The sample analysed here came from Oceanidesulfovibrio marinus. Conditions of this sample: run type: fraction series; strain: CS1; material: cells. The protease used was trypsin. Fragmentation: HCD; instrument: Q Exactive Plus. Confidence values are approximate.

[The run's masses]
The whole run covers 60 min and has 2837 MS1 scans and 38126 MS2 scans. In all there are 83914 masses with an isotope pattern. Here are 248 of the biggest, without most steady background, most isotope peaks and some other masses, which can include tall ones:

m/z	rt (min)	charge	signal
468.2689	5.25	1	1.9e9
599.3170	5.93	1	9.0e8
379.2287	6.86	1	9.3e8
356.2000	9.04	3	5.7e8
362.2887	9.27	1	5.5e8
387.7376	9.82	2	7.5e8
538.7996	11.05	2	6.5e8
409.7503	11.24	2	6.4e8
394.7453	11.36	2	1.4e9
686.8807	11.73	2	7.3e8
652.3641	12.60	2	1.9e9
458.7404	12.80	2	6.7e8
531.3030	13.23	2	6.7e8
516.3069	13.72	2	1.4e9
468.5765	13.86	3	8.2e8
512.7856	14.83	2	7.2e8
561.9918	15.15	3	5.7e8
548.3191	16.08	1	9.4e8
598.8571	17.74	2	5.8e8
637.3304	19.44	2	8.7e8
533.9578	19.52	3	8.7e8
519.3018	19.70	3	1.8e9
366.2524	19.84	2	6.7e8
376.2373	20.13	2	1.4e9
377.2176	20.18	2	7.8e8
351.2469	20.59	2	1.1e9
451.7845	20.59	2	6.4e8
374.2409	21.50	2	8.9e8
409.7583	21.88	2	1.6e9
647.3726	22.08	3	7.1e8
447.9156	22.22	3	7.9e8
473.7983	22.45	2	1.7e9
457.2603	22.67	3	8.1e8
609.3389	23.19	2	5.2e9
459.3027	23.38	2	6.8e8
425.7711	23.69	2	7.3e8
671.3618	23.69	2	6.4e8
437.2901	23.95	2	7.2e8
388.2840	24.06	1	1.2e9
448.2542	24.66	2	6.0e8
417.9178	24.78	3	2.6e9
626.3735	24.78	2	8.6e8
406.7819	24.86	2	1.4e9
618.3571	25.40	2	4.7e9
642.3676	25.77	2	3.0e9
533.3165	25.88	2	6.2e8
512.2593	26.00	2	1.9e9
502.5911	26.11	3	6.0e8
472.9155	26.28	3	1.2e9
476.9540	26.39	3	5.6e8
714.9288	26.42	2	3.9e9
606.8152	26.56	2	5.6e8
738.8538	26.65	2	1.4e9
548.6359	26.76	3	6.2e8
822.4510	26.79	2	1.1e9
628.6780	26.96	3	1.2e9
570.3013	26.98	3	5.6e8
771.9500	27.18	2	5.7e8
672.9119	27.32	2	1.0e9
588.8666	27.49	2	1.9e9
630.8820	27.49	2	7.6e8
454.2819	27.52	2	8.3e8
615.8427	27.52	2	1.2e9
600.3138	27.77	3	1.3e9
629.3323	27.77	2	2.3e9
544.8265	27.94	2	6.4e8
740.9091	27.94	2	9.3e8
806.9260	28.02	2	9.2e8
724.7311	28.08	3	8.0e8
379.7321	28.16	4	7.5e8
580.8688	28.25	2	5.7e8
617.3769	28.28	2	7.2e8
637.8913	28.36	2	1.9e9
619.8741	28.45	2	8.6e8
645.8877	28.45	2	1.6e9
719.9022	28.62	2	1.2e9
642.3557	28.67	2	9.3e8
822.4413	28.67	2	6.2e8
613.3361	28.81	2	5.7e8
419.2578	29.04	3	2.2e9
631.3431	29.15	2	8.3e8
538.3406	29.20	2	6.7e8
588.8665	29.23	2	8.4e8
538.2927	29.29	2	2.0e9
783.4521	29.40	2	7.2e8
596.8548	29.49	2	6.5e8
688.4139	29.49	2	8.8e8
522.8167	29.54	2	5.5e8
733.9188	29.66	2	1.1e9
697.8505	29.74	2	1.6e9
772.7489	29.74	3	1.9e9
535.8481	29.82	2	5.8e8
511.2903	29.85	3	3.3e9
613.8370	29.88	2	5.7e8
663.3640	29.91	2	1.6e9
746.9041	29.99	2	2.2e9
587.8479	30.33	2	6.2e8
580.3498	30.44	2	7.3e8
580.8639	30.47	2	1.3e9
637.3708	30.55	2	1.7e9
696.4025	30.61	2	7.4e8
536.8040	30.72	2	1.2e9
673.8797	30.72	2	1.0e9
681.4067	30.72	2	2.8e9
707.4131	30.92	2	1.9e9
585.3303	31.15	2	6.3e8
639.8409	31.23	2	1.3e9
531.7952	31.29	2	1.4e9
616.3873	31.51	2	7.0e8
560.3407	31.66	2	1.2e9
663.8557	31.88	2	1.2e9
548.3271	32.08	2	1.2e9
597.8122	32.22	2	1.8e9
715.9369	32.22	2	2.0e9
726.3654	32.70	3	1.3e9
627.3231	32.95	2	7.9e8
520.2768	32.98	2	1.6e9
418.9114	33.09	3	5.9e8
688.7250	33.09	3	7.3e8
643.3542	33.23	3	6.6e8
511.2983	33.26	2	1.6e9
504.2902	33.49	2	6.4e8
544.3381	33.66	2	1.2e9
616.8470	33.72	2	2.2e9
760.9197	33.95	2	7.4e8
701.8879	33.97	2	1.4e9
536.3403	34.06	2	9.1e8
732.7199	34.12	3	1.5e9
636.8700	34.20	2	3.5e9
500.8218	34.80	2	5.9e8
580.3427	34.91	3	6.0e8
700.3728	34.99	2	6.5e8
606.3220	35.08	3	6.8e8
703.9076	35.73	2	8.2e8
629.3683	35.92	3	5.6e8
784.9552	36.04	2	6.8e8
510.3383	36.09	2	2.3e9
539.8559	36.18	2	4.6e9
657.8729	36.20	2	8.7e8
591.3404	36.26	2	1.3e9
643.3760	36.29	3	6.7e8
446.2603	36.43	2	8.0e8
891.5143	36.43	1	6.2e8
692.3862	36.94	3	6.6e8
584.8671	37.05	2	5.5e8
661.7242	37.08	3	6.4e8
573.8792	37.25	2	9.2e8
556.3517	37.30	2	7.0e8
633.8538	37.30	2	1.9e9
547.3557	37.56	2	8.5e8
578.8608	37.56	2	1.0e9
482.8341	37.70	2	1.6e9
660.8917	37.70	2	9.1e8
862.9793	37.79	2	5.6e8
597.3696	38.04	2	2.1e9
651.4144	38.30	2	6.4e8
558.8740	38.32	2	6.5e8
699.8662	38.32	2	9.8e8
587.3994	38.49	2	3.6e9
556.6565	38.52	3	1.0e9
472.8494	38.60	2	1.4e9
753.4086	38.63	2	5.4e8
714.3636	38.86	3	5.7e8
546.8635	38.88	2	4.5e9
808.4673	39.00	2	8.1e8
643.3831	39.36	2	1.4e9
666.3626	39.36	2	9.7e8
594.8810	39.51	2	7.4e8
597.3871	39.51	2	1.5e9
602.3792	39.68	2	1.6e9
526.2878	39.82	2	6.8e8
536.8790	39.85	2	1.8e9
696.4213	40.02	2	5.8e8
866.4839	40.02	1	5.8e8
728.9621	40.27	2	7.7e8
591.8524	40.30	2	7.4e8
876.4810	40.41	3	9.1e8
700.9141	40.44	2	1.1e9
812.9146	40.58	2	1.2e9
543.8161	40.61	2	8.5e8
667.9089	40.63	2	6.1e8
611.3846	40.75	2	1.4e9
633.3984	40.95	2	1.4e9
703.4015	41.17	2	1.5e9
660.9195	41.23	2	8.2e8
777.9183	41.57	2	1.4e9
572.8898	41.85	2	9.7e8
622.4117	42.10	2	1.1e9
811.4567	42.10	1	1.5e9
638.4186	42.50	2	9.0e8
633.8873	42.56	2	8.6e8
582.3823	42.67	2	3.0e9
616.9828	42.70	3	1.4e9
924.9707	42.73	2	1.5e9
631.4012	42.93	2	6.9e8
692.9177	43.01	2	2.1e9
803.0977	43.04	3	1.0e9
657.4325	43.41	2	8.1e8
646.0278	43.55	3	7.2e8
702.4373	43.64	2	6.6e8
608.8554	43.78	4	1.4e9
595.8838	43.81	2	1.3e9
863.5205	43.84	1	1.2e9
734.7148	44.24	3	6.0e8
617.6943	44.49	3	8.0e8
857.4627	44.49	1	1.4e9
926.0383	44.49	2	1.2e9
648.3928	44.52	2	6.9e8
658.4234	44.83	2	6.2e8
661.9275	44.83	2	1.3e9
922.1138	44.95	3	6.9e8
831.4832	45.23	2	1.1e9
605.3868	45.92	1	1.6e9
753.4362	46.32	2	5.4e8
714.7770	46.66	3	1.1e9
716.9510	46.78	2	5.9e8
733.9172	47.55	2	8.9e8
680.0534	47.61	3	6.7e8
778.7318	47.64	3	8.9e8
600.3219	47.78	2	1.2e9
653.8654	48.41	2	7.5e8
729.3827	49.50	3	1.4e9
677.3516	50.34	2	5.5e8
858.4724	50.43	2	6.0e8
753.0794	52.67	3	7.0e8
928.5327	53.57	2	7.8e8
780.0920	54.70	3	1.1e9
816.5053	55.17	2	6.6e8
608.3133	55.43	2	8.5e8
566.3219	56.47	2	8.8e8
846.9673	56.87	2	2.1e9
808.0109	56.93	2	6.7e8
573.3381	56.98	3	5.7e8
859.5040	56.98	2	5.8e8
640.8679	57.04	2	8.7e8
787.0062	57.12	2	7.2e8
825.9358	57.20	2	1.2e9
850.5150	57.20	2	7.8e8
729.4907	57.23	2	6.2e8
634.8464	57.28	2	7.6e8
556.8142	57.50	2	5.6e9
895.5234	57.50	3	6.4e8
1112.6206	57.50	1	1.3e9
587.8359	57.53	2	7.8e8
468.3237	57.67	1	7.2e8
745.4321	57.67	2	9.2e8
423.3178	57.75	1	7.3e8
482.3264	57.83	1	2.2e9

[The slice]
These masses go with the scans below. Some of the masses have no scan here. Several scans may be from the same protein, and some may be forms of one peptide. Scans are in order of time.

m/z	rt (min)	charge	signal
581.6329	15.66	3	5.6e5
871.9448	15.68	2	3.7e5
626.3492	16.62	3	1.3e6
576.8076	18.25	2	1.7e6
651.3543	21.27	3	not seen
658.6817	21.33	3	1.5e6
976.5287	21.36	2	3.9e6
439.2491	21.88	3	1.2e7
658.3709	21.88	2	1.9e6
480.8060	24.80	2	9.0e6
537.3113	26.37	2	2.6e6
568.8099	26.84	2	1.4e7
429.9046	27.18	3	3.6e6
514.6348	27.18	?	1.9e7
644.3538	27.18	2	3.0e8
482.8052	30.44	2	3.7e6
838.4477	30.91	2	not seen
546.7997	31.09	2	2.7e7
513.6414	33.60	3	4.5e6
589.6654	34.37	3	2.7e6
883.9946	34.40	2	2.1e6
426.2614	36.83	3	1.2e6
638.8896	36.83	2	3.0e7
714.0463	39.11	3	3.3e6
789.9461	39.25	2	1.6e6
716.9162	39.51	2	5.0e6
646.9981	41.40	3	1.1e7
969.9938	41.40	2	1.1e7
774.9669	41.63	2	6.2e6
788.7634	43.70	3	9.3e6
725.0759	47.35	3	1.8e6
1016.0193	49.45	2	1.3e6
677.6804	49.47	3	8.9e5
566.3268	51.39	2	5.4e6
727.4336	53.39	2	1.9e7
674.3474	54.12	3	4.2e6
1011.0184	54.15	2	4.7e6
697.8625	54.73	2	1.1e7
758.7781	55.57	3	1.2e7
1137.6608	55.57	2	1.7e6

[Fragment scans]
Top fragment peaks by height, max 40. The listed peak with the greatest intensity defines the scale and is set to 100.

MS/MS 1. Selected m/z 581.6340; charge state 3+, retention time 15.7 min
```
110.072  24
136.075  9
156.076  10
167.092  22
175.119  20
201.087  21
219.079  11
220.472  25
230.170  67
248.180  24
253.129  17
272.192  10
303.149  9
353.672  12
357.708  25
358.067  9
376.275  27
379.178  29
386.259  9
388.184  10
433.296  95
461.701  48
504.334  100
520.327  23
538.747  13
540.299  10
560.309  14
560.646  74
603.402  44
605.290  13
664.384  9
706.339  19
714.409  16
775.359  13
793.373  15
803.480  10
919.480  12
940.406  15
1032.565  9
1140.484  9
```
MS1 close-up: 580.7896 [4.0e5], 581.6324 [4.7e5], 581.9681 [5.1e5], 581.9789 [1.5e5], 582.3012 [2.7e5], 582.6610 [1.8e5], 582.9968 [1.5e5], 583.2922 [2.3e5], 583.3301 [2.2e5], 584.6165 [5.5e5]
Best match: [TMT6plex]-SC[Carbamidomethyl]QTSM[Oxidation]AEVAGK[TMT6plex]
Confidence in the match: firm, 99%
Source protein: (2Fe-2S)-binding protein (E8L03_01725, A0ABX6ND50)
Assignments:
504.334	y3
433.296	y2
230.170	tag ion
603.402	y4
376.275	y1
706.339	b4
793.373	b5
940.406	b6
605.290	b3
775.359	b5-H2O
803.480	y6
1140.484	b8

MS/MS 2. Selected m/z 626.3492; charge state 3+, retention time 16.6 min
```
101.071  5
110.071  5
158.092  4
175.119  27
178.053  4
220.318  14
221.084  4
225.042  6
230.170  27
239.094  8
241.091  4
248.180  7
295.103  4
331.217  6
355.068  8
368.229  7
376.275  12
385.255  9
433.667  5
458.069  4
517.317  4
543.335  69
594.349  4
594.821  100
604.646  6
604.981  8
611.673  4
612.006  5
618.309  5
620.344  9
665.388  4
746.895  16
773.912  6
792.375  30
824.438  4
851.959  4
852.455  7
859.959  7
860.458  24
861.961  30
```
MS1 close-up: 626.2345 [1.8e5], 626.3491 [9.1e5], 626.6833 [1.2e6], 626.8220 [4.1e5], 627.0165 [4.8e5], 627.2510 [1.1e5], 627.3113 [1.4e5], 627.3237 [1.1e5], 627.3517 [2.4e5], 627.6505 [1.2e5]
Best match: [TMT6plex]-TSVC[Carbamidomethyl]DSQQK[TMT6plex]PLR
Confidence in the match: good, 90%
Source protein: histidine kinase (E8L03_10575, A0ABX6NHY2)
Assignments:
543.335	y7²⁺
792.375	b5
175.119	y1
230.170	tag ion
746.895	b9²⁺
385.255	y3
620.344	parent-H2O³⁺
368.229	y3-NH3
852.455	b11²⁺+i
773.912	y11²⁺
331.217	b1
101.071	immonium Q
517.317	b3
851.959	b11²⁺
158.092	y1-NH3

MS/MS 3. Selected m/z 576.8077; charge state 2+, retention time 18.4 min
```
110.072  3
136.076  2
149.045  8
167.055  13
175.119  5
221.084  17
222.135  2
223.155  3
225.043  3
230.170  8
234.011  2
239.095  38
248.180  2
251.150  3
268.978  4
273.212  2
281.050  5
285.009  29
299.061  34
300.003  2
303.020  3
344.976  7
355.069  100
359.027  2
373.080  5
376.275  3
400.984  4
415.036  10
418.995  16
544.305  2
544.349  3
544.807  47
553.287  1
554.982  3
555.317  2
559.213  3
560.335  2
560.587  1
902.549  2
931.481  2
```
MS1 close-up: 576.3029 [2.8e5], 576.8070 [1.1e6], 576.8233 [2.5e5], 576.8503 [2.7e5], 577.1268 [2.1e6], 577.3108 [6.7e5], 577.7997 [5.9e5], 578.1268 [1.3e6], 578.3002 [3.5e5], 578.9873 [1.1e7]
Best match: [TMT6plex]-AMTIM[Oxidation]NAR
Confidence in the match: speculative, 35%
Competing matches: [TMT6plex]-AM[Oxidation]TIMNAR, speculative, 25%
Positional isomers that this scan does not fully resolve.
Source protein: AAA family ATPase (DQK91_01660, A0A6P1ZLI4), if the peptide is right
Assignments, taking the likeliest candidate:
544.807	parent-CH4SO²⁺
230.170	tag ion
175.119	y1
273.212	a1

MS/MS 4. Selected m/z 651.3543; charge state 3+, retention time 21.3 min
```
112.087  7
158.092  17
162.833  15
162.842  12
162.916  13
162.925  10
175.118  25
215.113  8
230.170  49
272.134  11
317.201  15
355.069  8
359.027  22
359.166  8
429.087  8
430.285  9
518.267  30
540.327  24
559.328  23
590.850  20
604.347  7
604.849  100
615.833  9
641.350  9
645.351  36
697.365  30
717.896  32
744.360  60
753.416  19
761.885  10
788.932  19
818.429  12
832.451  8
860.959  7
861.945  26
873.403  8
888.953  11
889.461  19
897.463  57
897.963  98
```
Best match: [TMT6plex]-SLEYK[TMT6plex]EPEAASGGR
Confidence in the match: firm, 99%
Source protein: Nucleotide-binding protein DQK91_17750 (DQK91_17750, A0A6P1ZDF2)
Assignments:
604.849	b6²⁺
744.360	y8
230.170	tag ion
645.351	parent-H2O³⁺
717.896	b8²⁺
518.267	y6
697.365	y11²⁺
175.118	y1
540.327	b5²⁺
559.328	b3
753.416	b9²⁺
788.932	b10²⁺
158.092	y1-NH3
317.201	b1
818.429	y13²⁺
272.134	y3-NH3
761.885	y12²⁺
430.285	b2
615.833	y10²⁺
873.403	y9
215.113	y2-NH3
359.166	y4-NH3
832.451	b11²⁺
112.087	immonium R-NH3
860.959	b12²⁺

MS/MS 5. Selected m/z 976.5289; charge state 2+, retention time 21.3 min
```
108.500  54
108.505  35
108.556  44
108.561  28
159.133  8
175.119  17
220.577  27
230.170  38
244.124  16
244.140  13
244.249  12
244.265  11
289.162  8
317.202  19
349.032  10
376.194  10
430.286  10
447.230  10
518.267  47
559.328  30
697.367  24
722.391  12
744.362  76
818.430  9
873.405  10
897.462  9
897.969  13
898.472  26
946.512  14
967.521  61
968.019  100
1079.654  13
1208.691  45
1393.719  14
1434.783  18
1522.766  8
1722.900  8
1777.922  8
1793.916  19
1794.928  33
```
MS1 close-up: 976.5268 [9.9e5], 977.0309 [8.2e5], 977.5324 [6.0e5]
The same neutral mass as scan 4, at another charge and at about the same time. Recurring here: scan 4's b2, b3, y1, y6, y8, y9, y11²⁺ and y13²⁺.
Best match: [TMT6plex]-SLEYK[TMT6plex]EPEAASGGR
Confidence in the match: firm, 99%
Source protein: Nucleotide-binding protein DQK91_17750 (DQK91_17750, A0A6P1ZDF2)
Assignments:
968.019	parent-NH3²⁺
744.362	y8
967.521	parent-H2O²⁺
518.267	y6
1208.691	b6
230.170	tag ion
559.328	b3
697.367	y11²⁺
317.202	b1
1434.783	b8
175.119	y1
1393.719	y11
1079.654	b5
722.391	b4
873.405	y9
447.230	y5
430.286	b2
376.194	y4
818.430	y13²⁺
1522.766	y12
289.162	y3
1777.922	b13

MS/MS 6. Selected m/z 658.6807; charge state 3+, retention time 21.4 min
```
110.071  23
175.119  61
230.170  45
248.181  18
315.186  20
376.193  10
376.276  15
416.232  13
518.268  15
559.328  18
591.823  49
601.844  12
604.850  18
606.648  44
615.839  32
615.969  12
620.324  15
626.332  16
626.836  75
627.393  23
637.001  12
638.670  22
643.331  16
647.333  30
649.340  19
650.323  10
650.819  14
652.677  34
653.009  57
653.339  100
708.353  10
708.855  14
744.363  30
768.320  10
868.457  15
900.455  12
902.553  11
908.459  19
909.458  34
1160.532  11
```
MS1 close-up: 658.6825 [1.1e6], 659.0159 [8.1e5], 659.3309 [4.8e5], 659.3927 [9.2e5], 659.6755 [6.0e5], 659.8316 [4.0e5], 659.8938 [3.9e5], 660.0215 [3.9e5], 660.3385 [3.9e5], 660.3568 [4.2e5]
Best match: [TMT6plex]-SLEYK[TMT6plex]EPEAASGGR plus a sodium ion in place of a proton (+21.982 Da), site not determined
Confidence in the match: tentative, 40%
Source protein: Nucleotide-binding protein DQK91_17750 (DQK91_17750, A0A6P1ZDF2), if the peptide is right
Assignments:
653.339	parent-NH3³⁺+i
175.119	y1
653.009	parent-NH3³⁺
230.170	tag ion
652.677	parent-H2O³⁺
615.839	b6²⁺
744.363	y8
559.328	b3
518.268	y6
708.855	y11²⁺+i
900.455	b13²⁺
376.193	y4
708.353	y11²⁺

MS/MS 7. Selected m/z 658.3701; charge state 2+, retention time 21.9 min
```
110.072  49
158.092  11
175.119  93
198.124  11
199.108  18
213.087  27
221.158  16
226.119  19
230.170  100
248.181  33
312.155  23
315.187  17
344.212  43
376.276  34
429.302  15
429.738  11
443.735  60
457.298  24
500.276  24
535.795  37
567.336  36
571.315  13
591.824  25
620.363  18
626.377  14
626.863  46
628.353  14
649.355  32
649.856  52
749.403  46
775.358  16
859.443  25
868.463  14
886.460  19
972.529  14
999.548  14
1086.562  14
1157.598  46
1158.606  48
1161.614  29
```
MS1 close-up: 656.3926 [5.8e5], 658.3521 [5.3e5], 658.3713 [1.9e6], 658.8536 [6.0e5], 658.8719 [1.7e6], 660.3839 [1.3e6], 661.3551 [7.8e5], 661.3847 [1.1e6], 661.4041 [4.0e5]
Best match: [TMT6plex]-NIYEHLAAR
Confidence in the match: firm, 99%
Source protein: AAA family ATPase (DQK91_01660, A0A6P1ZLI4)
Assignments:
230.170	tag ion
175.119	y1
443.735	b5²⁺
649.856	parent-NH3²⁺
110.072	immonium H
749.403	b4
344.212	b1
535.795	b7²⁺
567.336	y5
859.443	y7
500.276	b6²⁺
457.298	b2
886.460	b5
620.363	b3
429.302	a2
972.529	y8
999.548	b6
571.315	b8²⁺
158.092	y1-NH3

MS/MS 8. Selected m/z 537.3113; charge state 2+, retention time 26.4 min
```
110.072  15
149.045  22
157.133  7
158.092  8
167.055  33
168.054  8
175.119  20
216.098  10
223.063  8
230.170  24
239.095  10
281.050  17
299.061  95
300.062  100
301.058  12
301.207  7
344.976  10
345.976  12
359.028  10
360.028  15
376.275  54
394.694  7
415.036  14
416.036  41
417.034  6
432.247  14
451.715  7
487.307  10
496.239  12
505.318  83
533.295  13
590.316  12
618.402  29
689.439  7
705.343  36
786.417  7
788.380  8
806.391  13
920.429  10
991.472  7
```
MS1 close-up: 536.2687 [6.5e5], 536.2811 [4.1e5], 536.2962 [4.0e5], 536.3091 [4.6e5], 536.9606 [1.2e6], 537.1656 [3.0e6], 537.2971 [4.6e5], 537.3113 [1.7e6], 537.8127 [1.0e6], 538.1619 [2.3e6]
Best match: [TMT6plex]-NLEEALR
Confidence in the match: fair, 75%
Competing matches: [TMT6plex]-DLEQAIR, speculative, 15%
More than one peptide fits the precursor and some of the fragments.
Source protein: histidine kinase (E8L03_10575, A0ABX6NHY2), if the peptide is right
Assignments, taking the likeliest candidate:
230.170	tag ion
175.119	y1
158.092	y1-NH3
786.417	b5

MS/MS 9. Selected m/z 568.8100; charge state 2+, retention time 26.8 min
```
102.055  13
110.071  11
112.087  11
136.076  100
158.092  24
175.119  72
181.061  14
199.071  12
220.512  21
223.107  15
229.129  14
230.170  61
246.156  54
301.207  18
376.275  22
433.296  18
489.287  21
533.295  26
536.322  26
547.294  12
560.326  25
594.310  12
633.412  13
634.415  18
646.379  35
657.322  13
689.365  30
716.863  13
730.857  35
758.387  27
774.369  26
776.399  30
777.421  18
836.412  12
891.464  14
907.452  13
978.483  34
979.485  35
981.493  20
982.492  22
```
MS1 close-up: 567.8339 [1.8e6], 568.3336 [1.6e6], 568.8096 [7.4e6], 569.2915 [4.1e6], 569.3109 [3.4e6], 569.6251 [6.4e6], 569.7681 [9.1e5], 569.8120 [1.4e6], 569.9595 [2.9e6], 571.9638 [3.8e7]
Best match: [TMT6plex]-AMTIMNAR
Confidence in the match: firm, 99%
Source protein: AAA family ATPase (DQK91_01660, A0A6P1ZLI4)
Assignments:
175.119	y1
230.170	tag ion
246.156	y2
646.379	b4
533.295	b3
158.092	y1-NH3
301.207	b1
777.421	b5
229.129	y2-NH3
891.464	b6
836.412	y7
112.087	immonium R-NH3

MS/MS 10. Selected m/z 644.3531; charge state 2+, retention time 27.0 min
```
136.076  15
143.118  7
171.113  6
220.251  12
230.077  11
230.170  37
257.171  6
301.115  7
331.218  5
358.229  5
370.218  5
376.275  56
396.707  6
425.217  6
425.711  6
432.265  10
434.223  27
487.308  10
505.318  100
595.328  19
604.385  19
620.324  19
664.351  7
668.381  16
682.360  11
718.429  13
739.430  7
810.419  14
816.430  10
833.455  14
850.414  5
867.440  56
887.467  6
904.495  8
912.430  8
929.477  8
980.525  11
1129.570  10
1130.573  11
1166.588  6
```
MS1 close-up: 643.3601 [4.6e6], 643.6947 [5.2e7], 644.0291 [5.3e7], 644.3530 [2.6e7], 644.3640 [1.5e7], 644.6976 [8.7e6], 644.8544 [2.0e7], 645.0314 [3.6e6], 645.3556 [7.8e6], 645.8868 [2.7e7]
Best match: [TMT6plex]-GAFDYEK[TMT6plex]
Confidence in the match: good, 95%
Source protein: Glycine--tRNA ligase beta subunit (glyS, A0A6M4X901)
Assignments:
505.318	y2
376.275	y1
230.170	tag ion
620.324	b4
668.381	y3
136.076	immonium Y
487.308	y2-H2O
912.430	b6
358.229	b2

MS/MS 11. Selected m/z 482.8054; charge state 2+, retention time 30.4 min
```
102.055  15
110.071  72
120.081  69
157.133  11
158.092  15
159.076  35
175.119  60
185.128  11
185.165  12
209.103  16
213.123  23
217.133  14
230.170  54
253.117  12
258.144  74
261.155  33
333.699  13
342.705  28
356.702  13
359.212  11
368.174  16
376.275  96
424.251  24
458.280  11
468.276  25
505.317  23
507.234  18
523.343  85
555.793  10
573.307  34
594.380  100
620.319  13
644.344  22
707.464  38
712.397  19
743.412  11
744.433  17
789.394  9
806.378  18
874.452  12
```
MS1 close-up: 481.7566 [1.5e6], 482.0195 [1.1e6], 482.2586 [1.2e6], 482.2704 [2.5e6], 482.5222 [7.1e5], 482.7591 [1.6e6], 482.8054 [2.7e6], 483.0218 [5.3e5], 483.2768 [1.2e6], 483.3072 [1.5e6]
Best match: TGVIAFK[TMT6plex]
Confidence in the match: firm, 98%
Source protein: Outer membrane lipoprotein carrier protein LolA (E8L03_03775, A0ABX6NCY0)
Assignments:
594.380	y3
376.275	y1
523.343	y2
258.144	b3
120.081	immonium F
230.170	tag ion
707.464	y4
159.076	b2
424.251	b5-H2O
185.128	internal IA
157.133	internal IA-CO

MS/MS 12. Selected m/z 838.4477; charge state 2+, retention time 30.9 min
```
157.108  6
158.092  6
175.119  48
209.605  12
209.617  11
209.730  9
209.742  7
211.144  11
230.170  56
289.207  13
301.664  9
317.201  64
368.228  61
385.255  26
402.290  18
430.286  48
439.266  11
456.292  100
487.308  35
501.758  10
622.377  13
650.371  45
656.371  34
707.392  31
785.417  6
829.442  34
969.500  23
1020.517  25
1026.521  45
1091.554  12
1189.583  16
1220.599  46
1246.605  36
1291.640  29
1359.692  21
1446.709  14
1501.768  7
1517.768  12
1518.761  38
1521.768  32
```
Best match: [TMT6plex]-SLGYGPSEAEAPLR
Confidence in the match: firm, 99%
Source protein: histidine kinase (E8L03_10575, A0ABX6NHY2)
Assignments:
456.292	y4
317.201	b1
368.228	y3-NH3
230.170	tag ion
430.286	b2
175.119	y1
1220.599	b10
650.371	b4
1026.521	y10
1246.605	y12
487.308	b3
656.371	y6
829.442	parent-H2O²⁺
707.392	b5
1291.640	b11
385.255	y3
1020.517	b8
969.500	y9
1359.692	y13
402.290	a2
1189.583	y11
622.377	a4
289.207	a1
1091.554	b9
439.266	y4-NH3
211.144	internal PL
1501.768	b13
785.417	y7
158.092	y1-NH3
157.108	y1-H2O

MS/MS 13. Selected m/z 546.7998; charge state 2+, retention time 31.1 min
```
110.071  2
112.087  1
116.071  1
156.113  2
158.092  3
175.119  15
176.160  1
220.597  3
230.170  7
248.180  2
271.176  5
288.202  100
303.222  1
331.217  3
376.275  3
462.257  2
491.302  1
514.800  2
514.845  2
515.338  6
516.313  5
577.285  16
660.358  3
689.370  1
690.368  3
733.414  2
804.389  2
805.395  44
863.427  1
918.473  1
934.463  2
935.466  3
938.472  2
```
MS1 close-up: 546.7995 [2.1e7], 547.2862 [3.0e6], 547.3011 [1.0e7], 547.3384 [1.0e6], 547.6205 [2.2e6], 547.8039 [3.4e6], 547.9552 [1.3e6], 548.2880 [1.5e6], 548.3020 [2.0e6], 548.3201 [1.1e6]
Best match: [TMT6plex]-TMDIDLR
Confidence in the match: good, 85%
Source protein: AAA family ATPase (DQK91_01660, A0A6P1ZLI4)
Assignments:
288.202	y2
805.395	b5
577.285	b3
175.119	y1
230.170	tag ion
516.313	y4
271.176	y2-NH3
690.368	b4
158.092	y1-NH3
331.217	b1
462.257	b2
918.473	b6
112.087	immonium R-NH3
303.222	a1

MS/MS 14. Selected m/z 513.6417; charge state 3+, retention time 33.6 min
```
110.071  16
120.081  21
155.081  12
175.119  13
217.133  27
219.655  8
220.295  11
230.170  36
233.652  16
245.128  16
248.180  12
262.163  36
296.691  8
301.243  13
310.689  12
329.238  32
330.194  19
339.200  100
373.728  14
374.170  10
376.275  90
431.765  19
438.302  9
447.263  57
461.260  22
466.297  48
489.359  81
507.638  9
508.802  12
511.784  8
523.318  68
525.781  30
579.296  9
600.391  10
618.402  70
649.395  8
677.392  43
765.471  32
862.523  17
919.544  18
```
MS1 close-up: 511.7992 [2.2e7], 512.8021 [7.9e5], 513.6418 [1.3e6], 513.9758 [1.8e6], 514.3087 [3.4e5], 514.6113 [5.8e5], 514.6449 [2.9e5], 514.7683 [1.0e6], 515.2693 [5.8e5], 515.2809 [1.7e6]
Best match: [TMT6plex]-VHGPGPFELK[TMT6plex]
Confidence in the match: firm, 99%
Source protein: Glycine--tRNA ligase beta subunit (glyS, A0A6M4X901)
Assignments:
339.200	b5²⁺
376.275	y1
489.359	y2
618.402	y3
523.318	b3
466.297	b2
677.392	b5
262.163	b3²⁺
230.170	tag ion
765.471	y4
329.238	b1
525.781	b8²⁺
217.133	internal PF-CO
461.260	b7²⁺
120.081	immonium F
330.194	b5-H2O²⁺
431.765	y5²⁺
919.544	y6
862.523	y5
245.128	internal PF
110.071	immonium H
233.652	b2²⁺
301.243	a1
310.689	b4²⁺
155.081	internal GP
508.802	y7²⁺
374.170	internal PFE
600.391	y3-H2O
438.302	a2
507.638	parent-H2O³⁺
649.395	a5

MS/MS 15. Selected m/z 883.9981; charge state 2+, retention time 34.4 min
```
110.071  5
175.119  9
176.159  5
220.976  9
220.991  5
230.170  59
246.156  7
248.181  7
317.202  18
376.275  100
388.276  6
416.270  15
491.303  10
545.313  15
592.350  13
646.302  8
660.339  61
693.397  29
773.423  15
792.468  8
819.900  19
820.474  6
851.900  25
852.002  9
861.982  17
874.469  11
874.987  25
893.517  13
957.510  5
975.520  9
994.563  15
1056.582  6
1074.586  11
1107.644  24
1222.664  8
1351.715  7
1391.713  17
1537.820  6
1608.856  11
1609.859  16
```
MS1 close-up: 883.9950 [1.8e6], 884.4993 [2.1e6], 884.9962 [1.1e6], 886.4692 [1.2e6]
Best match: [TMT6plex]-SVEDLTTVTTDK[TMT6plex]
Confidence in the match: firm, 99%
Source protein: Glycine--tRNA ligase beta subunit (glyS, A0A6M4X901)
Assignments:
376.275	y1
660.339	b4
230.170	tag ion
693.397	y4
874.987	parent-H2O²⁺
1107.644	y8
317.202	b1
1391.713	b11
773.423	b5
416.270	b2
545.313	b3
994.563	y7
592.350	y3
893.517	y6
1074.586	b8
874.469	b6
491.303	y2
975.520	b7
792.468	y5
1222.664	y9
1351.715	y10
388.276	a2
1056.582	b8-H2O
957.510	b7-H2O

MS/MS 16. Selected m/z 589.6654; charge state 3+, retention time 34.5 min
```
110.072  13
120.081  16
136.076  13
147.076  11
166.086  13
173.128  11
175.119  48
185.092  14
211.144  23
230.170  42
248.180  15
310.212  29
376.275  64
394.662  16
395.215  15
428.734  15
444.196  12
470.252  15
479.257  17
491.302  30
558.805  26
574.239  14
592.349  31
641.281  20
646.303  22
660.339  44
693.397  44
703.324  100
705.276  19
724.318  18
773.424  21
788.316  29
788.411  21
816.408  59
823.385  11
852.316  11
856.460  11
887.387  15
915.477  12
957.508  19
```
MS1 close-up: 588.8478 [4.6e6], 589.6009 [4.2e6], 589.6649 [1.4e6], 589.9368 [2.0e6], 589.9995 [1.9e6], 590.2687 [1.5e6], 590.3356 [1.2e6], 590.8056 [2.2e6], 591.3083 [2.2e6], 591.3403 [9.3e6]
Same neutral mass as scan 15, in a different charge state and at about the same time. Shared peaks include scan 15's b4, b5, y1, y2, y3 and y4.
Best match: [TMT6plex]-SVEDLTTVTTDK[TMT6plex]
Confidence in the match: firm, 99%
Source protein: Glycine--tRNA ligase beta subunit (glyS, A0A6M4X901)
Assignments:
376.275	y1
660.339	b4
693.397	y4
230.170	tag ion
592.349	y3
491.302	y2
773.424	b5
957.508	b7-H2O
856.460	b6-H2O

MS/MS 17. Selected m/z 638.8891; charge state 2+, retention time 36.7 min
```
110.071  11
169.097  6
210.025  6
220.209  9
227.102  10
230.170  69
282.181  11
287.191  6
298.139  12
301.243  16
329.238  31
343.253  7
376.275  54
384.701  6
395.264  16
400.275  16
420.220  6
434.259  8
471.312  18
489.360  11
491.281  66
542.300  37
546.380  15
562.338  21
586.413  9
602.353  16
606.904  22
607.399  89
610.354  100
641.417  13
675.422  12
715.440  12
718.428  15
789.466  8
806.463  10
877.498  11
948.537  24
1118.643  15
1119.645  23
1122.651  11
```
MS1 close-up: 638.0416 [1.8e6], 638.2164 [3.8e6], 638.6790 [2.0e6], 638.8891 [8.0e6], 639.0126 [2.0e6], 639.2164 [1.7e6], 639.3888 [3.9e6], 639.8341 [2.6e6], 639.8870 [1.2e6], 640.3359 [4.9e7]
Best match: [TMT6plex]-VAAMLGEK[TMT6plex]
Confidence in the match: firm, 99%
Source protein: AAA family ATPase (DQK91_01660, A0A6P1ZLI4)
Assignments:
230.170	tag ion
376.275	y1
329.238	b1
948.537	y7
562.338	y3
471.312	b3
400.275	b2
602.353	b4
301.243	a1
675.422	y4
715.440	b5
877.498	y6
806.463	y5

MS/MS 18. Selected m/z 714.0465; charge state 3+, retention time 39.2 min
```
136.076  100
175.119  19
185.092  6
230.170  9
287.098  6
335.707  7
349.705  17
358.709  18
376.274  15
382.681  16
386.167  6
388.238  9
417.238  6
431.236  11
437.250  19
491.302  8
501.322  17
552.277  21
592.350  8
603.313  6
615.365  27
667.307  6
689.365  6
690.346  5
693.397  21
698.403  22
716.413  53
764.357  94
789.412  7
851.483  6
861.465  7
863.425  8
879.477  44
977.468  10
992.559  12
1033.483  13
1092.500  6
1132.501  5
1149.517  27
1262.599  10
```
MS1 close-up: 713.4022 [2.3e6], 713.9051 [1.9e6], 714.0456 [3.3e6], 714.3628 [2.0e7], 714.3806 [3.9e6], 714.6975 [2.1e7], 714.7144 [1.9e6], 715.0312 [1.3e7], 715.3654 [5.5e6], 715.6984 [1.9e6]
Against scan 15, the neutral mass is about 373.14 Da heavier. The peaks in common include scan 15's y1, y2, y3 and y4. Moved by the same mass: scan 15's b1 to 690.346 (b5 here), b2 to 789.412 (b6 here), b4 to 1033.483 (b8 here).
Best match: [TMT6plex]-GQGMSVEDLTTVTTDK[TMT6plex]
Confidence in the match: good, 90%
Source protein: Glycine--tRNA ligase beta subunit (glyS, A0A6M4X901)
Assignments:
693.397	y4
376.274	y1
1033.483	b8
230.170	tag ion
491.302	y2
592.350	y3
789.412	b6
603.313	b4
690.346	b5

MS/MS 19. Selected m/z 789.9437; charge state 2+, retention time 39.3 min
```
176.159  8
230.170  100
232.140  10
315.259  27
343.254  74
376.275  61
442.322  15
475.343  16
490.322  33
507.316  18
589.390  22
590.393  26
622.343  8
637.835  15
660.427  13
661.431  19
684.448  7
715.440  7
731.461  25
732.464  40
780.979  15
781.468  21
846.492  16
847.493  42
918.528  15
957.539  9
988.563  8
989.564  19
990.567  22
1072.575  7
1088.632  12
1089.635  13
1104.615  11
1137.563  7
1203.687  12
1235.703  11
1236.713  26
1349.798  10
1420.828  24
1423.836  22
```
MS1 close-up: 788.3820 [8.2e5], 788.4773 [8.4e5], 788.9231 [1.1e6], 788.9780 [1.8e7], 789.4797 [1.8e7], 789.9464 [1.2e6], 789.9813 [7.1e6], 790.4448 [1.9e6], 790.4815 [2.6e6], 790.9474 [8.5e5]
Best match: [TMT6plex]-LVLETGDDMK[TMT6plex]
Confidence in the match: firm, 99%
Source protein: Nucleotide-binding protein DQK91_17750 (DQK91_17750, A0A6P1ZDF2)
Assignments:
230.170	tag ion
343.254	b1
376.275	y1
315.259	a1
507.316	y2
442.322	b2
957.539	b7
622.343	y3
684.448	b4
1072.575	b8
1137.563	y8
Likely interfering peptide: [TMT6plex]-LFVAADQQVK[TMT6plex]/2 at m/z 788.98, with y2 475.343, b2 490.322, b3 589.390, b4 660.427, b5 731.461, b6 846.492, y7 988.563

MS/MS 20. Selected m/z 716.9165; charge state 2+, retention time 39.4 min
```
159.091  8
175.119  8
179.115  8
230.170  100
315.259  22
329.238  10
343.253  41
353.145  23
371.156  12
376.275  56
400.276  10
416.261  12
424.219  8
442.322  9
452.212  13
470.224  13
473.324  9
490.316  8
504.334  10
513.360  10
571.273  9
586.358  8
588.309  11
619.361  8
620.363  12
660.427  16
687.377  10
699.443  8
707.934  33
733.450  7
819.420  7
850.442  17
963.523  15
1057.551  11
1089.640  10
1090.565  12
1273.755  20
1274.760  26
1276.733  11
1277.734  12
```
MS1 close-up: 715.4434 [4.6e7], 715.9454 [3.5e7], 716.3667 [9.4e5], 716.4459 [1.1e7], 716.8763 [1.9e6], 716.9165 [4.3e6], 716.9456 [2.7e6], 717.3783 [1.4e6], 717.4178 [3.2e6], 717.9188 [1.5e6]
Best match: [TMT6plex]-LGPLGSMGDK[TMT6plex]
Confidence in the match: tentative, 40%
Source protein: Glycine--tRNA ligase beta subunit (glyS, A0A6M4X901), if the peptide is right
Assignments:
230.170	tag ion
376.275	y1
343.253	b1
315.259	a1
1090.565	y9
1057.551	b9
400.276	b2

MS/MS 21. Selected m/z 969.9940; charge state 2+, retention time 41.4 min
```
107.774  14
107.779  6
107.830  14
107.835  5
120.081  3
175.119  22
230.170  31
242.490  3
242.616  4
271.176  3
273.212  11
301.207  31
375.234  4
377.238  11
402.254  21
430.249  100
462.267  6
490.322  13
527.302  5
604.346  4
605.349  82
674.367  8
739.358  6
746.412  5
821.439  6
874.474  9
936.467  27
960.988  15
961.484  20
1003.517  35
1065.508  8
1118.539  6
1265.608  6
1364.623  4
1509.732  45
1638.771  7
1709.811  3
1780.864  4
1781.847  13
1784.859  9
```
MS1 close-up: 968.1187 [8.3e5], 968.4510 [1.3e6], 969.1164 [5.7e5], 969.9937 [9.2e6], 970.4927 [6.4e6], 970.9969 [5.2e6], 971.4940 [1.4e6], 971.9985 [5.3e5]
Best match: [TMT6plex]-AEPFFDEQGNLSSIR
Confidence in the match: firm, 99%
Source protein: histidine kinase (E8L03_10575, A0ABX6NHY2)
Assignments:
430.249	b2
1509.732	y13
1003.517	y9
301.207	b1
230.170	tag ion
936.467	b6
175.119	y1
402.254	a2
961.484	parent-NH3²⁺
960.988	parent-H2O²⁺
273.212	a1
874.474	y8
674.367	b4
1065.508	b7
1638.771	y14
821.439	b5
1118.539	y10
1265.608	y11
462.267	y4
527.302	b3
746.412	y7
375.234	y3
1364.623	b10
120.081	immonium F
271.176	y2-NH3

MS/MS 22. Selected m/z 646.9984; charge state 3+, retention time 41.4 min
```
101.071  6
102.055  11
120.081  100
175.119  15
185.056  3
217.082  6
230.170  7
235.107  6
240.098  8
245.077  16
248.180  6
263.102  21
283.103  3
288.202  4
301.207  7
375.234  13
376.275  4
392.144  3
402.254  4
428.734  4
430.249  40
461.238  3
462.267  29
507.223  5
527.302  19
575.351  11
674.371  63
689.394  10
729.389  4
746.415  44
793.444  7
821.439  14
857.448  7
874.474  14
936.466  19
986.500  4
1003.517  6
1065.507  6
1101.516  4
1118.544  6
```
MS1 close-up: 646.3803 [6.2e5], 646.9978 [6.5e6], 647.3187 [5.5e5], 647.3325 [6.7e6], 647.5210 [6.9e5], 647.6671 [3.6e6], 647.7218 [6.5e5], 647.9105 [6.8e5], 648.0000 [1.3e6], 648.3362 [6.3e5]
The same neutral mass as scan 21, at another charge and at about the same time. The peaks in common include scan 21's b7, y1, y3, y4, y7, y8, y9 and y10.
Best match: [TMT6plex]-AEPFFDEQGNLSSIR
Confidence in the match: firm, 99%
Source protein: histidine kinase (E8L03_10575, A0ABX6NHY2)
Assignments:
120.081	immonium F
674.371	b4
746.415	y7
430.249	b2
462.267	y4
263.102	internal FD
527.302	b3
936.466	b6
245.077	internal DE
175.119	y1
874.474	y8
821.439	b5
375.234	y3
102.055	immonium E
575.351	y5
689.394	y6
793.444	a5
857.448	y8-NH3
301.207	b1
230.170	tag ion
1065.507	b7
217.082	internal DE-CO
1118.544	y10
1003.517	y9
235.107	internal FD-CO
101.071	immonium Q
507.223	internal PFFD
729.389	y7-NH3
428.734	y8-H2O²⁺
288.202	y2
402.254	a2
1101.516	y10-NH3
392.144	internal FDE

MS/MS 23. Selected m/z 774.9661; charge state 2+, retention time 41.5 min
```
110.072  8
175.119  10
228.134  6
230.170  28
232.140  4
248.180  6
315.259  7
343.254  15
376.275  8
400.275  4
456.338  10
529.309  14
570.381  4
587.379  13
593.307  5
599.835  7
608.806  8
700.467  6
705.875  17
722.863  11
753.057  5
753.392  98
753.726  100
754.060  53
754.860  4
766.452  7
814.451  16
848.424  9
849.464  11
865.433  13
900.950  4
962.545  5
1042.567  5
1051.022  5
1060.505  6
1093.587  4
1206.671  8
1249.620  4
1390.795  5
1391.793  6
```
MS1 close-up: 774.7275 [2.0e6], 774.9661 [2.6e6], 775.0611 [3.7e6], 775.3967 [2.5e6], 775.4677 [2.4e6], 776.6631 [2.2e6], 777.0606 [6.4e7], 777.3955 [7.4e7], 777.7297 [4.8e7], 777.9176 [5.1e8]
Best match: [TMT6plex]-ILMIGNSGTGK[TMT6plex]
Confidence in the match: firm, 99%
Source protein: AAA family ATPase (DQK91_01660, A0A6P1ZLI4)
Assignments:
230.170	tag ion
343.254	b1
587.379	b3
849.464	y7
456.338	b2
376.275	y1
1206.671	y10
766.452	parent-NH3²⁺
315.259	a1
700.467	b4
962.545	y8
1093.587	y9

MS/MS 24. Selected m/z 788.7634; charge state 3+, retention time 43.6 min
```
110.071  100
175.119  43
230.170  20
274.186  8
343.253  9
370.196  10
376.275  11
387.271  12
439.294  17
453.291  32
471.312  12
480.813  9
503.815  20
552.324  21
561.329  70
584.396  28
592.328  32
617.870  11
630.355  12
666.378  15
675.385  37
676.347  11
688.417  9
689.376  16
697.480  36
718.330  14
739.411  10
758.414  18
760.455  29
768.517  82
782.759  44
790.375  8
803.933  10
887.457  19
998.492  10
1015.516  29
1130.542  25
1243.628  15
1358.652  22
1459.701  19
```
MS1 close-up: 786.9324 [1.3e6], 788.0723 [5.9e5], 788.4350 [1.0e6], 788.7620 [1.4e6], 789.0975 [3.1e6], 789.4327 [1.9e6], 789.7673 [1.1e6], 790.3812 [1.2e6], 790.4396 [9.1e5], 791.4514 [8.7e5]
Best match: [TMT6plex]-LQLLAHTDLDQEQNELVR
Confidence in the match: firm, 99%
Source protein: histidine kinase (E8L03_10575, A0ABX6NHY2)
Assignments:
110.071	immonium H
768.517	b5
561.329	b8²⁺
782.759	parent-H2O³⁺
175.119	y1
675.385	b10²⁺
697.480	b4
453.291	b6²⁺
1015.516	y8
584.396	b3
1130.542	y9
1358.652	y11
552.324	b8-H2O²⁺
503.815	b7²⁺
230.170	tag ion
1459.701	y12
887.457	y7
758.414	y6
1243.628	y10
666.378	b10-H2O²⁺
471.312	b2
387.271	y3
630.355	y5
617.870	b9²⁺
998.492	y8-NH3
803.933	b12²⁺
739.411	b11²⁺
343.253	b1
274.186	y2
790.375	y13-NH3²⁺

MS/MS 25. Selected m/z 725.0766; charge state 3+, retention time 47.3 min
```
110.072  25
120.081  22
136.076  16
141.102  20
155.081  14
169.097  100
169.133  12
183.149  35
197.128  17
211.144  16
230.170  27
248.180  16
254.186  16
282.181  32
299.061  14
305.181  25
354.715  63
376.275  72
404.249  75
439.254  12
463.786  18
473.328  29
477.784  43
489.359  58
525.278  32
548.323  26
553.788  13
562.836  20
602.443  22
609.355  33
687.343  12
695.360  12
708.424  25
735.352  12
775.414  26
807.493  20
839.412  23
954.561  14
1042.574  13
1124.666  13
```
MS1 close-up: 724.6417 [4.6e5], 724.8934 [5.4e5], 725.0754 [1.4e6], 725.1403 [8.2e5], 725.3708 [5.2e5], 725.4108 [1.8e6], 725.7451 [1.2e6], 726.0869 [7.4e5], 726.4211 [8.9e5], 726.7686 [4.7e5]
Best match: [TMT6plex]-LEHVVFLGPLGSM[Oxidation]GDK[TMT6plex]
Confidence in the match: firm, 99%
Source protein: Glycine--tRNA ligase beta subunit (glyS, A0A6M4X901)
Assignments:
404.249	b5²⁺
376.275	y1
354.715	b4²⁺
477.784	b6²⁺
183.149	internal PL-CO
609.355	b3
525.278	y8²⁺
230.170	tag ion
775.414	y6-CH4SO
548.323	y3
305.181	b3²⁺
110.072	immonium H
708.424	b4
839.412	y6
120.081	immonium F
807.493	b5
562.836	b8²⁺
211.144	internal PL
954.561	b6
155.081	internal GP
1042.574	y9-CH4SO
553.788	y9²⁺
1124.666	b8
695.360	y4

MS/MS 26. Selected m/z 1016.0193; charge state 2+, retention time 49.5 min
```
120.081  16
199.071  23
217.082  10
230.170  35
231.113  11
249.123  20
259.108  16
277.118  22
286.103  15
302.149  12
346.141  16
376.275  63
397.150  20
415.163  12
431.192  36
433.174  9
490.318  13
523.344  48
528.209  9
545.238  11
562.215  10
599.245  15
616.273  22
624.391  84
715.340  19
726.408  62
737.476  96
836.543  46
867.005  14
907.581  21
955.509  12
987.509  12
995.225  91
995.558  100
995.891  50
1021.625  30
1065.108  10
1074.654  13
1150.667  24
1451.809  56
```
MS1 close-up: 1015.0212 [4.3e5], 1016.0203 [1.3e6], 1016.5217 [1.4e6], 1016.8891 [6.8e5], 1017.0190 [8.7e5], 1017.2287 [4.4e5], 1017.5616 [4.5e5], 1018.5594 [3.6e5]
Best match: EFSSEPGFENAVLTFK[TMT6plex]
Confidence in the match: firm, 99%
Source protein: Glycine--tRNA ligase beta subunit (glyS, A0A6M4X901)
Assignments:
737.476	y4
624.391	y3
376.275	y1
726.408	y11²⁺
1451.809	y11
523.344	y2
836.543	y5
431.192	internal EPGF
230.170	tag ion
1021.625	y7
1150.667	y8
199.071	internal SE-H2O
277.118	b2
616.273	internal PGFENA
907.581	y6
249.123	a2
259.108	b2-H2O
120.081	immonium F
346.141	b3-H2O
302.149	internal PGF
545.238	internal PGFEN
562.215	b5-H2O
217.082	internal SE
433.174	b4-H2O

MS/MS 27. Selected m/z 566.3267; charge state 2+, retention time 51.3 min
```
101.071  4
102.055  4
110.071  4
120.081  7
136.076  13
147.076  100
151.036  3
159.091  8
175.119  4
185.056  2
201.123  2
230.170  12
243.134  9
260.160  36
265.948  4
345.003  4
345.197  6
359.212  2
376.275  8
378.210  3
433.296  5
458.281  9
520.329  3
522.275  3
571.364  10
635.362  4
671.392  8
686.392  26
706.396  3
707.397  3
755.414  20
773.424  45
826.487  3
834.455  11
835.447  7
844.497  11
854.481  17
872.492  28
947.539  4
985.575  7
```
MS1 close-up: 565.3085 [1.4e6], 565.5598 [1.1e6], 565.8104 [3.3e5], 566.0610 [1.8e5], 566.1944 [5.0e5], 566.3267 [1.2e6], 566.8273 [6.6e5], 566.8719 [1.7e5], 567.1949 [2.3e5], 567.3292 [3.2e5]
Best match: [TMT6plex]-DILDSVLQ
Confidence in the match: good, 95%
Source protein: histidine kinase (E8L03_10575, A0ABX6NHY2)
Assignments:
147.076	y1
773.424	b5
260.160	y2
872.492	b6
686.392	b4
755.414	b5-H2O
854.481	b6-H2O
230.170	tag ion
844.497	a6
571.364	b3
458.281	b2
243.134	y2-NH3
985.575	b7
345.197	b1
101.071	immonium Q

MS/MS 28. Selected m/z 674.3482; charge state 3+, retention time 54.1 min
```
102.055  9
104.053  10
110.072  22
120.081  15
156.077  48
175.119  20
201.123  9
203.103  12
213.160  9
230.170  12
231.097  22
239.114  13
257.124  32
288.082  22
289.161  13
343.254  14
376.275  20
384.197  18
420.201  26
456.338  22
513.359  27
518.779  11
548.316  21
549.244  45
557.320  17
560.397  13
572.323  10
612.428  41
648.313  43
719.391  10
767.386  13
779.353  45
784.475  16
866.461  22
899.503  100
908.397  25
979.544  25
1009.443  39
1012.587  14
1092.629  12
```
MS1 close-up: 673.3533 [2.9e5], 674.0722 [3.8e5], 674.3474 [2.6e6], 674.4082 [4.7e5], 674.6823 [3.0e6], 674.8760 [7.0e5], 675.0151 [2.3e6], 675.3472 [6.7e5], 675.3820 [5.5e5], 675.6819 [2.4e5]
Best match: [TMT6plex]-LIGVGDDITEMVEMNR
Confidence in the match: firm, 99%
Source protein: histidine kinase (E8L03_10575, A0ABX6NHY2)
Assignments:
899.503	b7
779.353	y6
549.244	y4
648.313	y5
612.428	b4
1009.443	y8
513.359	b3
420.201	y3
908.397	y7
288.082	internal GDD
456.338	b2
231.097	internal TE
175.119	y1
784.475	b6
1012.587	b8
343.254	b1
289.161	y2
230.170	tag ion
203.103	internal TE-CO
104.053	immonium M
102.055	immonium E

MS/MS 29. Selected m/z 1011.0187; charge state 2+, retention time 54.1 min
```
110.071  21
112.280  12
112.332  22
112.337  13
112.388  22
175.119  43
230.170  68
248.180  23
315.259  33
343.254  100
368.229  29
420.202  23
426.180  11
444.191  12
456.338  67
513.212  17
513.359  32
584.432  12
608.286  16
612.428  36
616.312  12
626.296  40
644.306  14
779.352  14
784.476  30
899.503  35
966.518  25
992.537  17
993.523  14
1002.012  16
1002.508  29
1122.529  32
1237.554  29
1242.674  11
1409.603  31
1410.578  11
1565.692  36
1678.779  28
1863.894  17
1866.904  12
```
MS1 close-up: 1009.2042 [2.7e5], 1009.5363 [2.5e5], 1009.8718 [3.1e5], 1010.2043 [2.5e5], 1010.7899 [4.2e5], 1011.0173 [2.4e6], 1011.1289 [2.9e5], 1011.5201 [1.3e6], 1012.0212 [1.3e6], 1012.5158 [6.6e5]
Same neutral mass as scan 28, in a different charge state and at about the same time. The peaks in common include scan 28's b2, b3, b4, b6, b7, y1, y3 and y6.
Best match: [TMT6plex]-LIGVGDDITEMVEMNR
Confidence in the match: firm, 99%
Source protein: histidine kinase (E8L03_10575, A0ABX6NHY2)
Assignments:
343.254	b1
230.170	tag ion
456.338	b2
175.119	y1
1565.692	y14
612.428	b4
899.503	b7
315.259	a1
1122.529	y9
513.359	b3
1409.603	y12
784.476	b6
1002.508	parent-NH3²⁺
1237.554	y10
1678.779	y15
420.202	y3
1002.012	parent-H2O²⁺
779.352	y6
584.432	a4
1242.674	b10

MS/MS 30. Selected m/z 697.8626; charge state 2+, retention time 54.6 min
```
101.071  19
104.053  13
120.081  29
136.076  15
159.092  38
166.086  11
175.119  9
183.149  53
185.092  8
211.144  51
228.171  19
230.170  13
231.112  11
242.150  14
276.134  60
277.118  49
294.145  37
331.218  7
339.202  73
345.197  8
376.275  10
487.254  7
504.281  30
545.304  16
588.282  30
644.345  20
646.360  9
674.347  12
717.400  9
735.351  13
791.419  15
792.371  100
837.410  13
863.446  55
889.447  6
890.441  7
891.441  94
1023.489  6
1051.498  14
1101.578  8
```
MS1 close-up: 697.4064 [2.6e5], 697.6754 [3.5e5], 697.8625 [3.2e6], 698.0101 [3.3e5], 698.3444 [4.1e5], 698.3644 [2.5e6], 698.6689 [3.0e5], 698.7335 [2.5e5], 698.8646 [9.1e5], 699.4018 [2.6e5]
Best match: [TMT6plex]-DQDFGVPLQF
Confidence in the match: firm, 99%
Source protein: Nucleotide-binding protein DQK91_17750 (DQK91_17750, A0A6P1ZDF2)
Assignments:
792.371	b5
891.441	b6
339.202	internal PLQ
276.134	y2-H2O
863.446	a6
183.149	internal PL-CO
211.144	internal PL
277.118	y2-NH3
294.145	y2
504.281	y4
588.282	b3
120.081	immonium F
101.071	immonium Q
242.150	internal LQ
230.170	tag ion
735.351	b4
166.086	y1
1101.578	b8
345.197	b1
487.254	y4-NH3

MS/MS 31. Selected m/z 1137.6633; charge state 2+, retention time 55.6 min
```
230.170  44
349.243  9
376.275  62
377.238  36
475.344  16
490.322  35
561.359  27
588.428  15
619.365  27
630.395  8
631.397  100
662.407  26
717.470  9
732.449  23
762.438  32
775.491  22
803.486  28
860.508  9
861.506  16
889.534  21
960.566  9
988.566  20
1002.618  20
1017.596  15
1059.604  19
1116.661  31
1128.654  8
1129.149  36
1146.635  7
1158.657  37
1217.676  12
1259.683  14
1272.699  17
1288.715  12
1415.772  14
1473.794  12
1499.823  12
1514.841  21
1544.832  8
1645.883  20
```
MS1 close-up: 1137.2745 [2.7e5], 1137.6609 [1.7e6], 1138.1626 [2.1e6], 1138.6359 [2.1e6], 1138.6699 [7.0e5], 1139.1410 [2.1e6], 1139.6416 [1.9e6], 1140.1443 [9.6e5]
Best match: [TMT6plex]-FLATLNLNPTNEELVK[TMT6plex]
Confidence in the match: firm, 99%
Source protein: Glycine--tRNA ligase beta subunit (glyS, A0A6M4X901)
Assignments:
376.275	y1
230.170	tag ion
1158.657	y8
377.238	b1
1129.149	parent-NH3²⁺
490.322	b2
1116.661	b8
561.359	b3
662.407	b4
775.491	b5
889.534	b6
1002.618	b7
1272.699	y9
475.344	y2
588.428	y3
1499.823	y11
349.243	a1
717.470	y4
1128.654	parent-H2O²⁺

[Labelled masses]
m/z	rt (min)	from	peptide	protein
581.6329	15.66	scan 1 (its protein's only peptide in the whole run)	[TMT6plex]-SC[Carbamidomethyl]QTSM[Oxidation]AEVAGK[TMT6plex]	(2Fe-2S)-binding protein (A0ABX6ND50) (rests on one peptide)
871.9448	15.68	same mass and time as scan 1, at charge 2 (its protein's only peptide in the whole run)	[TMT6plex]-SC[Carbamidomethyl]QTSM[Oxidation]AEVAGK[TMT6plex]	(2Fe-2S)-binding protein (A0ABX6ND50) (rests on one peptide)
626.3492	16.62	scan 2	[TMT6plex]-TSVC[Carbamidomethyl]DSQQK[TMT6plex]PLR	histidine kinase (A0ABX6NHY2)
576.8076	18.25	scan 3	[TMT6plex]-AMTIM[Oxidation]NAR (only a guess)	AAA family ATPase (A0A6P1ZLI4), if the peptide is right
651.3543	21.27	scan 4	[TMT6plex]-SLEYK[TMT6plex]EPEAASGGR	Nucleotide-binding protein DQK91_17750 (A0A6P1ZDF2)
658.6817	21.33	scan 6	[TMT6plex]-SLEYK[TMT6plex]EPEAASGGR and a sodium ion in place of a proton (+21.982 Da), position not fixed by the fragments (only a guess)	Nucleotide-binding protein DQK91_17750 (A0A6P1ZDF2), if the peptide is right
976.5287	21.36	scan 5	[TMT6plex]-SLEYK[TMT6plex]EPEAASGGR	Nucleotide-binding protein DQK91_17750 (A0A6P1ZDF2)
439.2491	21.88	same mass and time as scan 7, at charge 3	[TMT6plex]-NIYEHLAAR	AAA family ATPase (A0A6P1ZLI4)
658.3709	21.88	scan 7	[TMT6plex]-NIYEHLAAR	AAA family ATPase (A0A6P1ZLI4)
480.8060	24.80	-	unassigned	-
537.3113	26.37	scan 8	[TMT6plex]-NLEEALR (uncertain)	histidine kinase (A0ABX6NHY2), if the peptide is right
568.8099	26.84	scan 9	[TMT6plex]-AMTIMNAR	AAA family ATPase (A0A6P1ZLI4)
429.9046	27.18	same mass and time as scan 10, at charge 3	[TMT6plex]-GAFDYEK[TMT6plex]	glyS
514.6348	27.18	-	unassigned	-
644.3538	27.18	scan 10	[TMT6plex]-GAFDYEK[TMT6plex]	glyS
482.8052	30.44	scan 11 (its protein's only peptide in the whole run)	TGVIAFK[TMT6plex]	Outer membrane lipoprotein carrier protein LolA (A0ABX6NCY0) (rests on one peptide)
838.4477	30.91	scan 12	[TMT6plex]-SLGYGPSEAEAPLR	histidine kinase (A0ABX6NHY2)
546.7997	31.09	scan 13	[TMT6plex]-TMDIDLR	AAA family ATPase (A0A6P1ZLI4)
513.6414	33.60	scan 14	[TMT6plex]-VHGPGPFELK[TMT6plex]	glyS
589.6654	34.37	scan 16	[TMT6plex]-SVEDLTTVTTDK[TMT6plex]	glyS
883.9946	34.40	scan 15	[TMT6plex]-SVEDLTTVTTDK[TMT6plex]	glyS
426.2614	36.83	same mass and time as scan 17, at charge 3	[TMT6plex]-VAAMLGEK[TMT6plex]	AAA family ATPase (A0A6P1ZLI4)
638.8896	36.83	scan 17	[TMT6plex]-VAAMLGEK[TMT6plex]	AAA family ATPase (A0A6P1ZLI4)
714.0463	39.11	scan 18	[TMT6plex]-GQGMSVEDLTTVTTDK[TMT6plex]	glyS
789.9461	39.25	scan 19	[TMT6plex]-LVLETGDDMK[TMT6plex]	Nucleotide-binding protein DQK91_17750 (A0A6P1ZDF2)
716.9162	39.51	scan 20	[TMT6plex]-LGPLGSMGDK[TMT6plex] (only a guess)	glyS, if the peptide is right
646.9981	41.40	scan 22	[TMT6plex]-AEPFFDEQGNLSSIR	histidine kinase (A0ABX6NHY2)
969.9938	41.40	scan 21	[TMT6plex]-AEPFFDEQGNLSSIR	histidine kinase (A0ABX6NHY2)
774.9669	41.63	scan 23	[TMT6plex]-ILMIGNSGTGK[TMT6plex]	AAA family ATPase (A0A6P1ZLI4)
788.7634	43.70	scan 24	[TMT6plex]-LQLLAHTDLDQEQNELVR	histidine kinase (A0ABX6NHY2)
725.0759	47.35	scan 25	[TMT6plex]-LEHVVFLGPLGSM[Oxidation]GDK[TMT6plex]	glyS
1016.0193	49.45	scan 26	EFSSEPGFENAVLTFK[TMT6plex]	glyS
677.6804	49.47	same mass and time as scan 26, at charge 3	EFSSEPGFENAVLTFK[TMT6plex]	glyS
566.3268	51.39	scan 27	[TMT6plex]-DILDSVLQ	histidine kinase (A0ABX6NHY2)
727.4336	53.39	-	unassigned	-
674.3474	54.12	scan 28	[TMT6plex]-LIGVGDDITEMVEMNR	histidine kinase (A0ABX6NHY2)
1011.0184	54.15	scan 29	[TMT6plex]-LIGVGDDITEMVEMNR	histidine kinase (A0ABX6NHY2)
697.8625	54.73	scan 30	[TMT6plex]-DQDFGVPLQF	Nucleotide-binding protein DQK91_17750 (A0A6P1ZDF2)
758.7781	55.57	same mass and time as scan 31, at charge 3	[TMT6plex]-FLATLNLNPTNEELVK[TMT6plex]	glyS
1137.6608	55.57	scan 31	[TMT6plex]-FLATLNLNPTNEELVK[TMT6plex]	glyS

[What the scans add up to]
- Scans 2, 12, 21, 22, 24, 27, 28 and 29: 6 peptides of histidine kinase (E8L03_10575, A0ABX6NHY2). These scans cover residues 190-204, 296-309, 360-371, 500-515, 553-570 and 895-902 of its 902 residues. Scan 8 may belong here too.
- Scans 4, 5, 19 and 30: 3 peptides of Nucleotide-binding protein DQK91_17750 (DQK91_17750, A0A6P1ZDF2). These scans cover residues 48-57, 78-91 and 149-158 of its 163 residues. Scan 6 may belong here too.
- Scans 7, 9, 13, 17 and 23: 5 peptides of AAA family ATPase (DQK91_01660, A0A6P1ZLI4). These scans cover residues 56-64, 91-101, 123-130, 152-159 and 339-345 of its 416 residues. Scan 3 may belong here too.
- Scans 10, 14, 15, 16, 18, 25, 26 and 31: 7 peptides of Glycine--tRNA ligase beta subunit (glyS, A0A6M4X901). These scans cover residues 94-109, 188-204, 298-313, 346-361 and 570-585 of its 693 residues. Scan 20 may belong here too.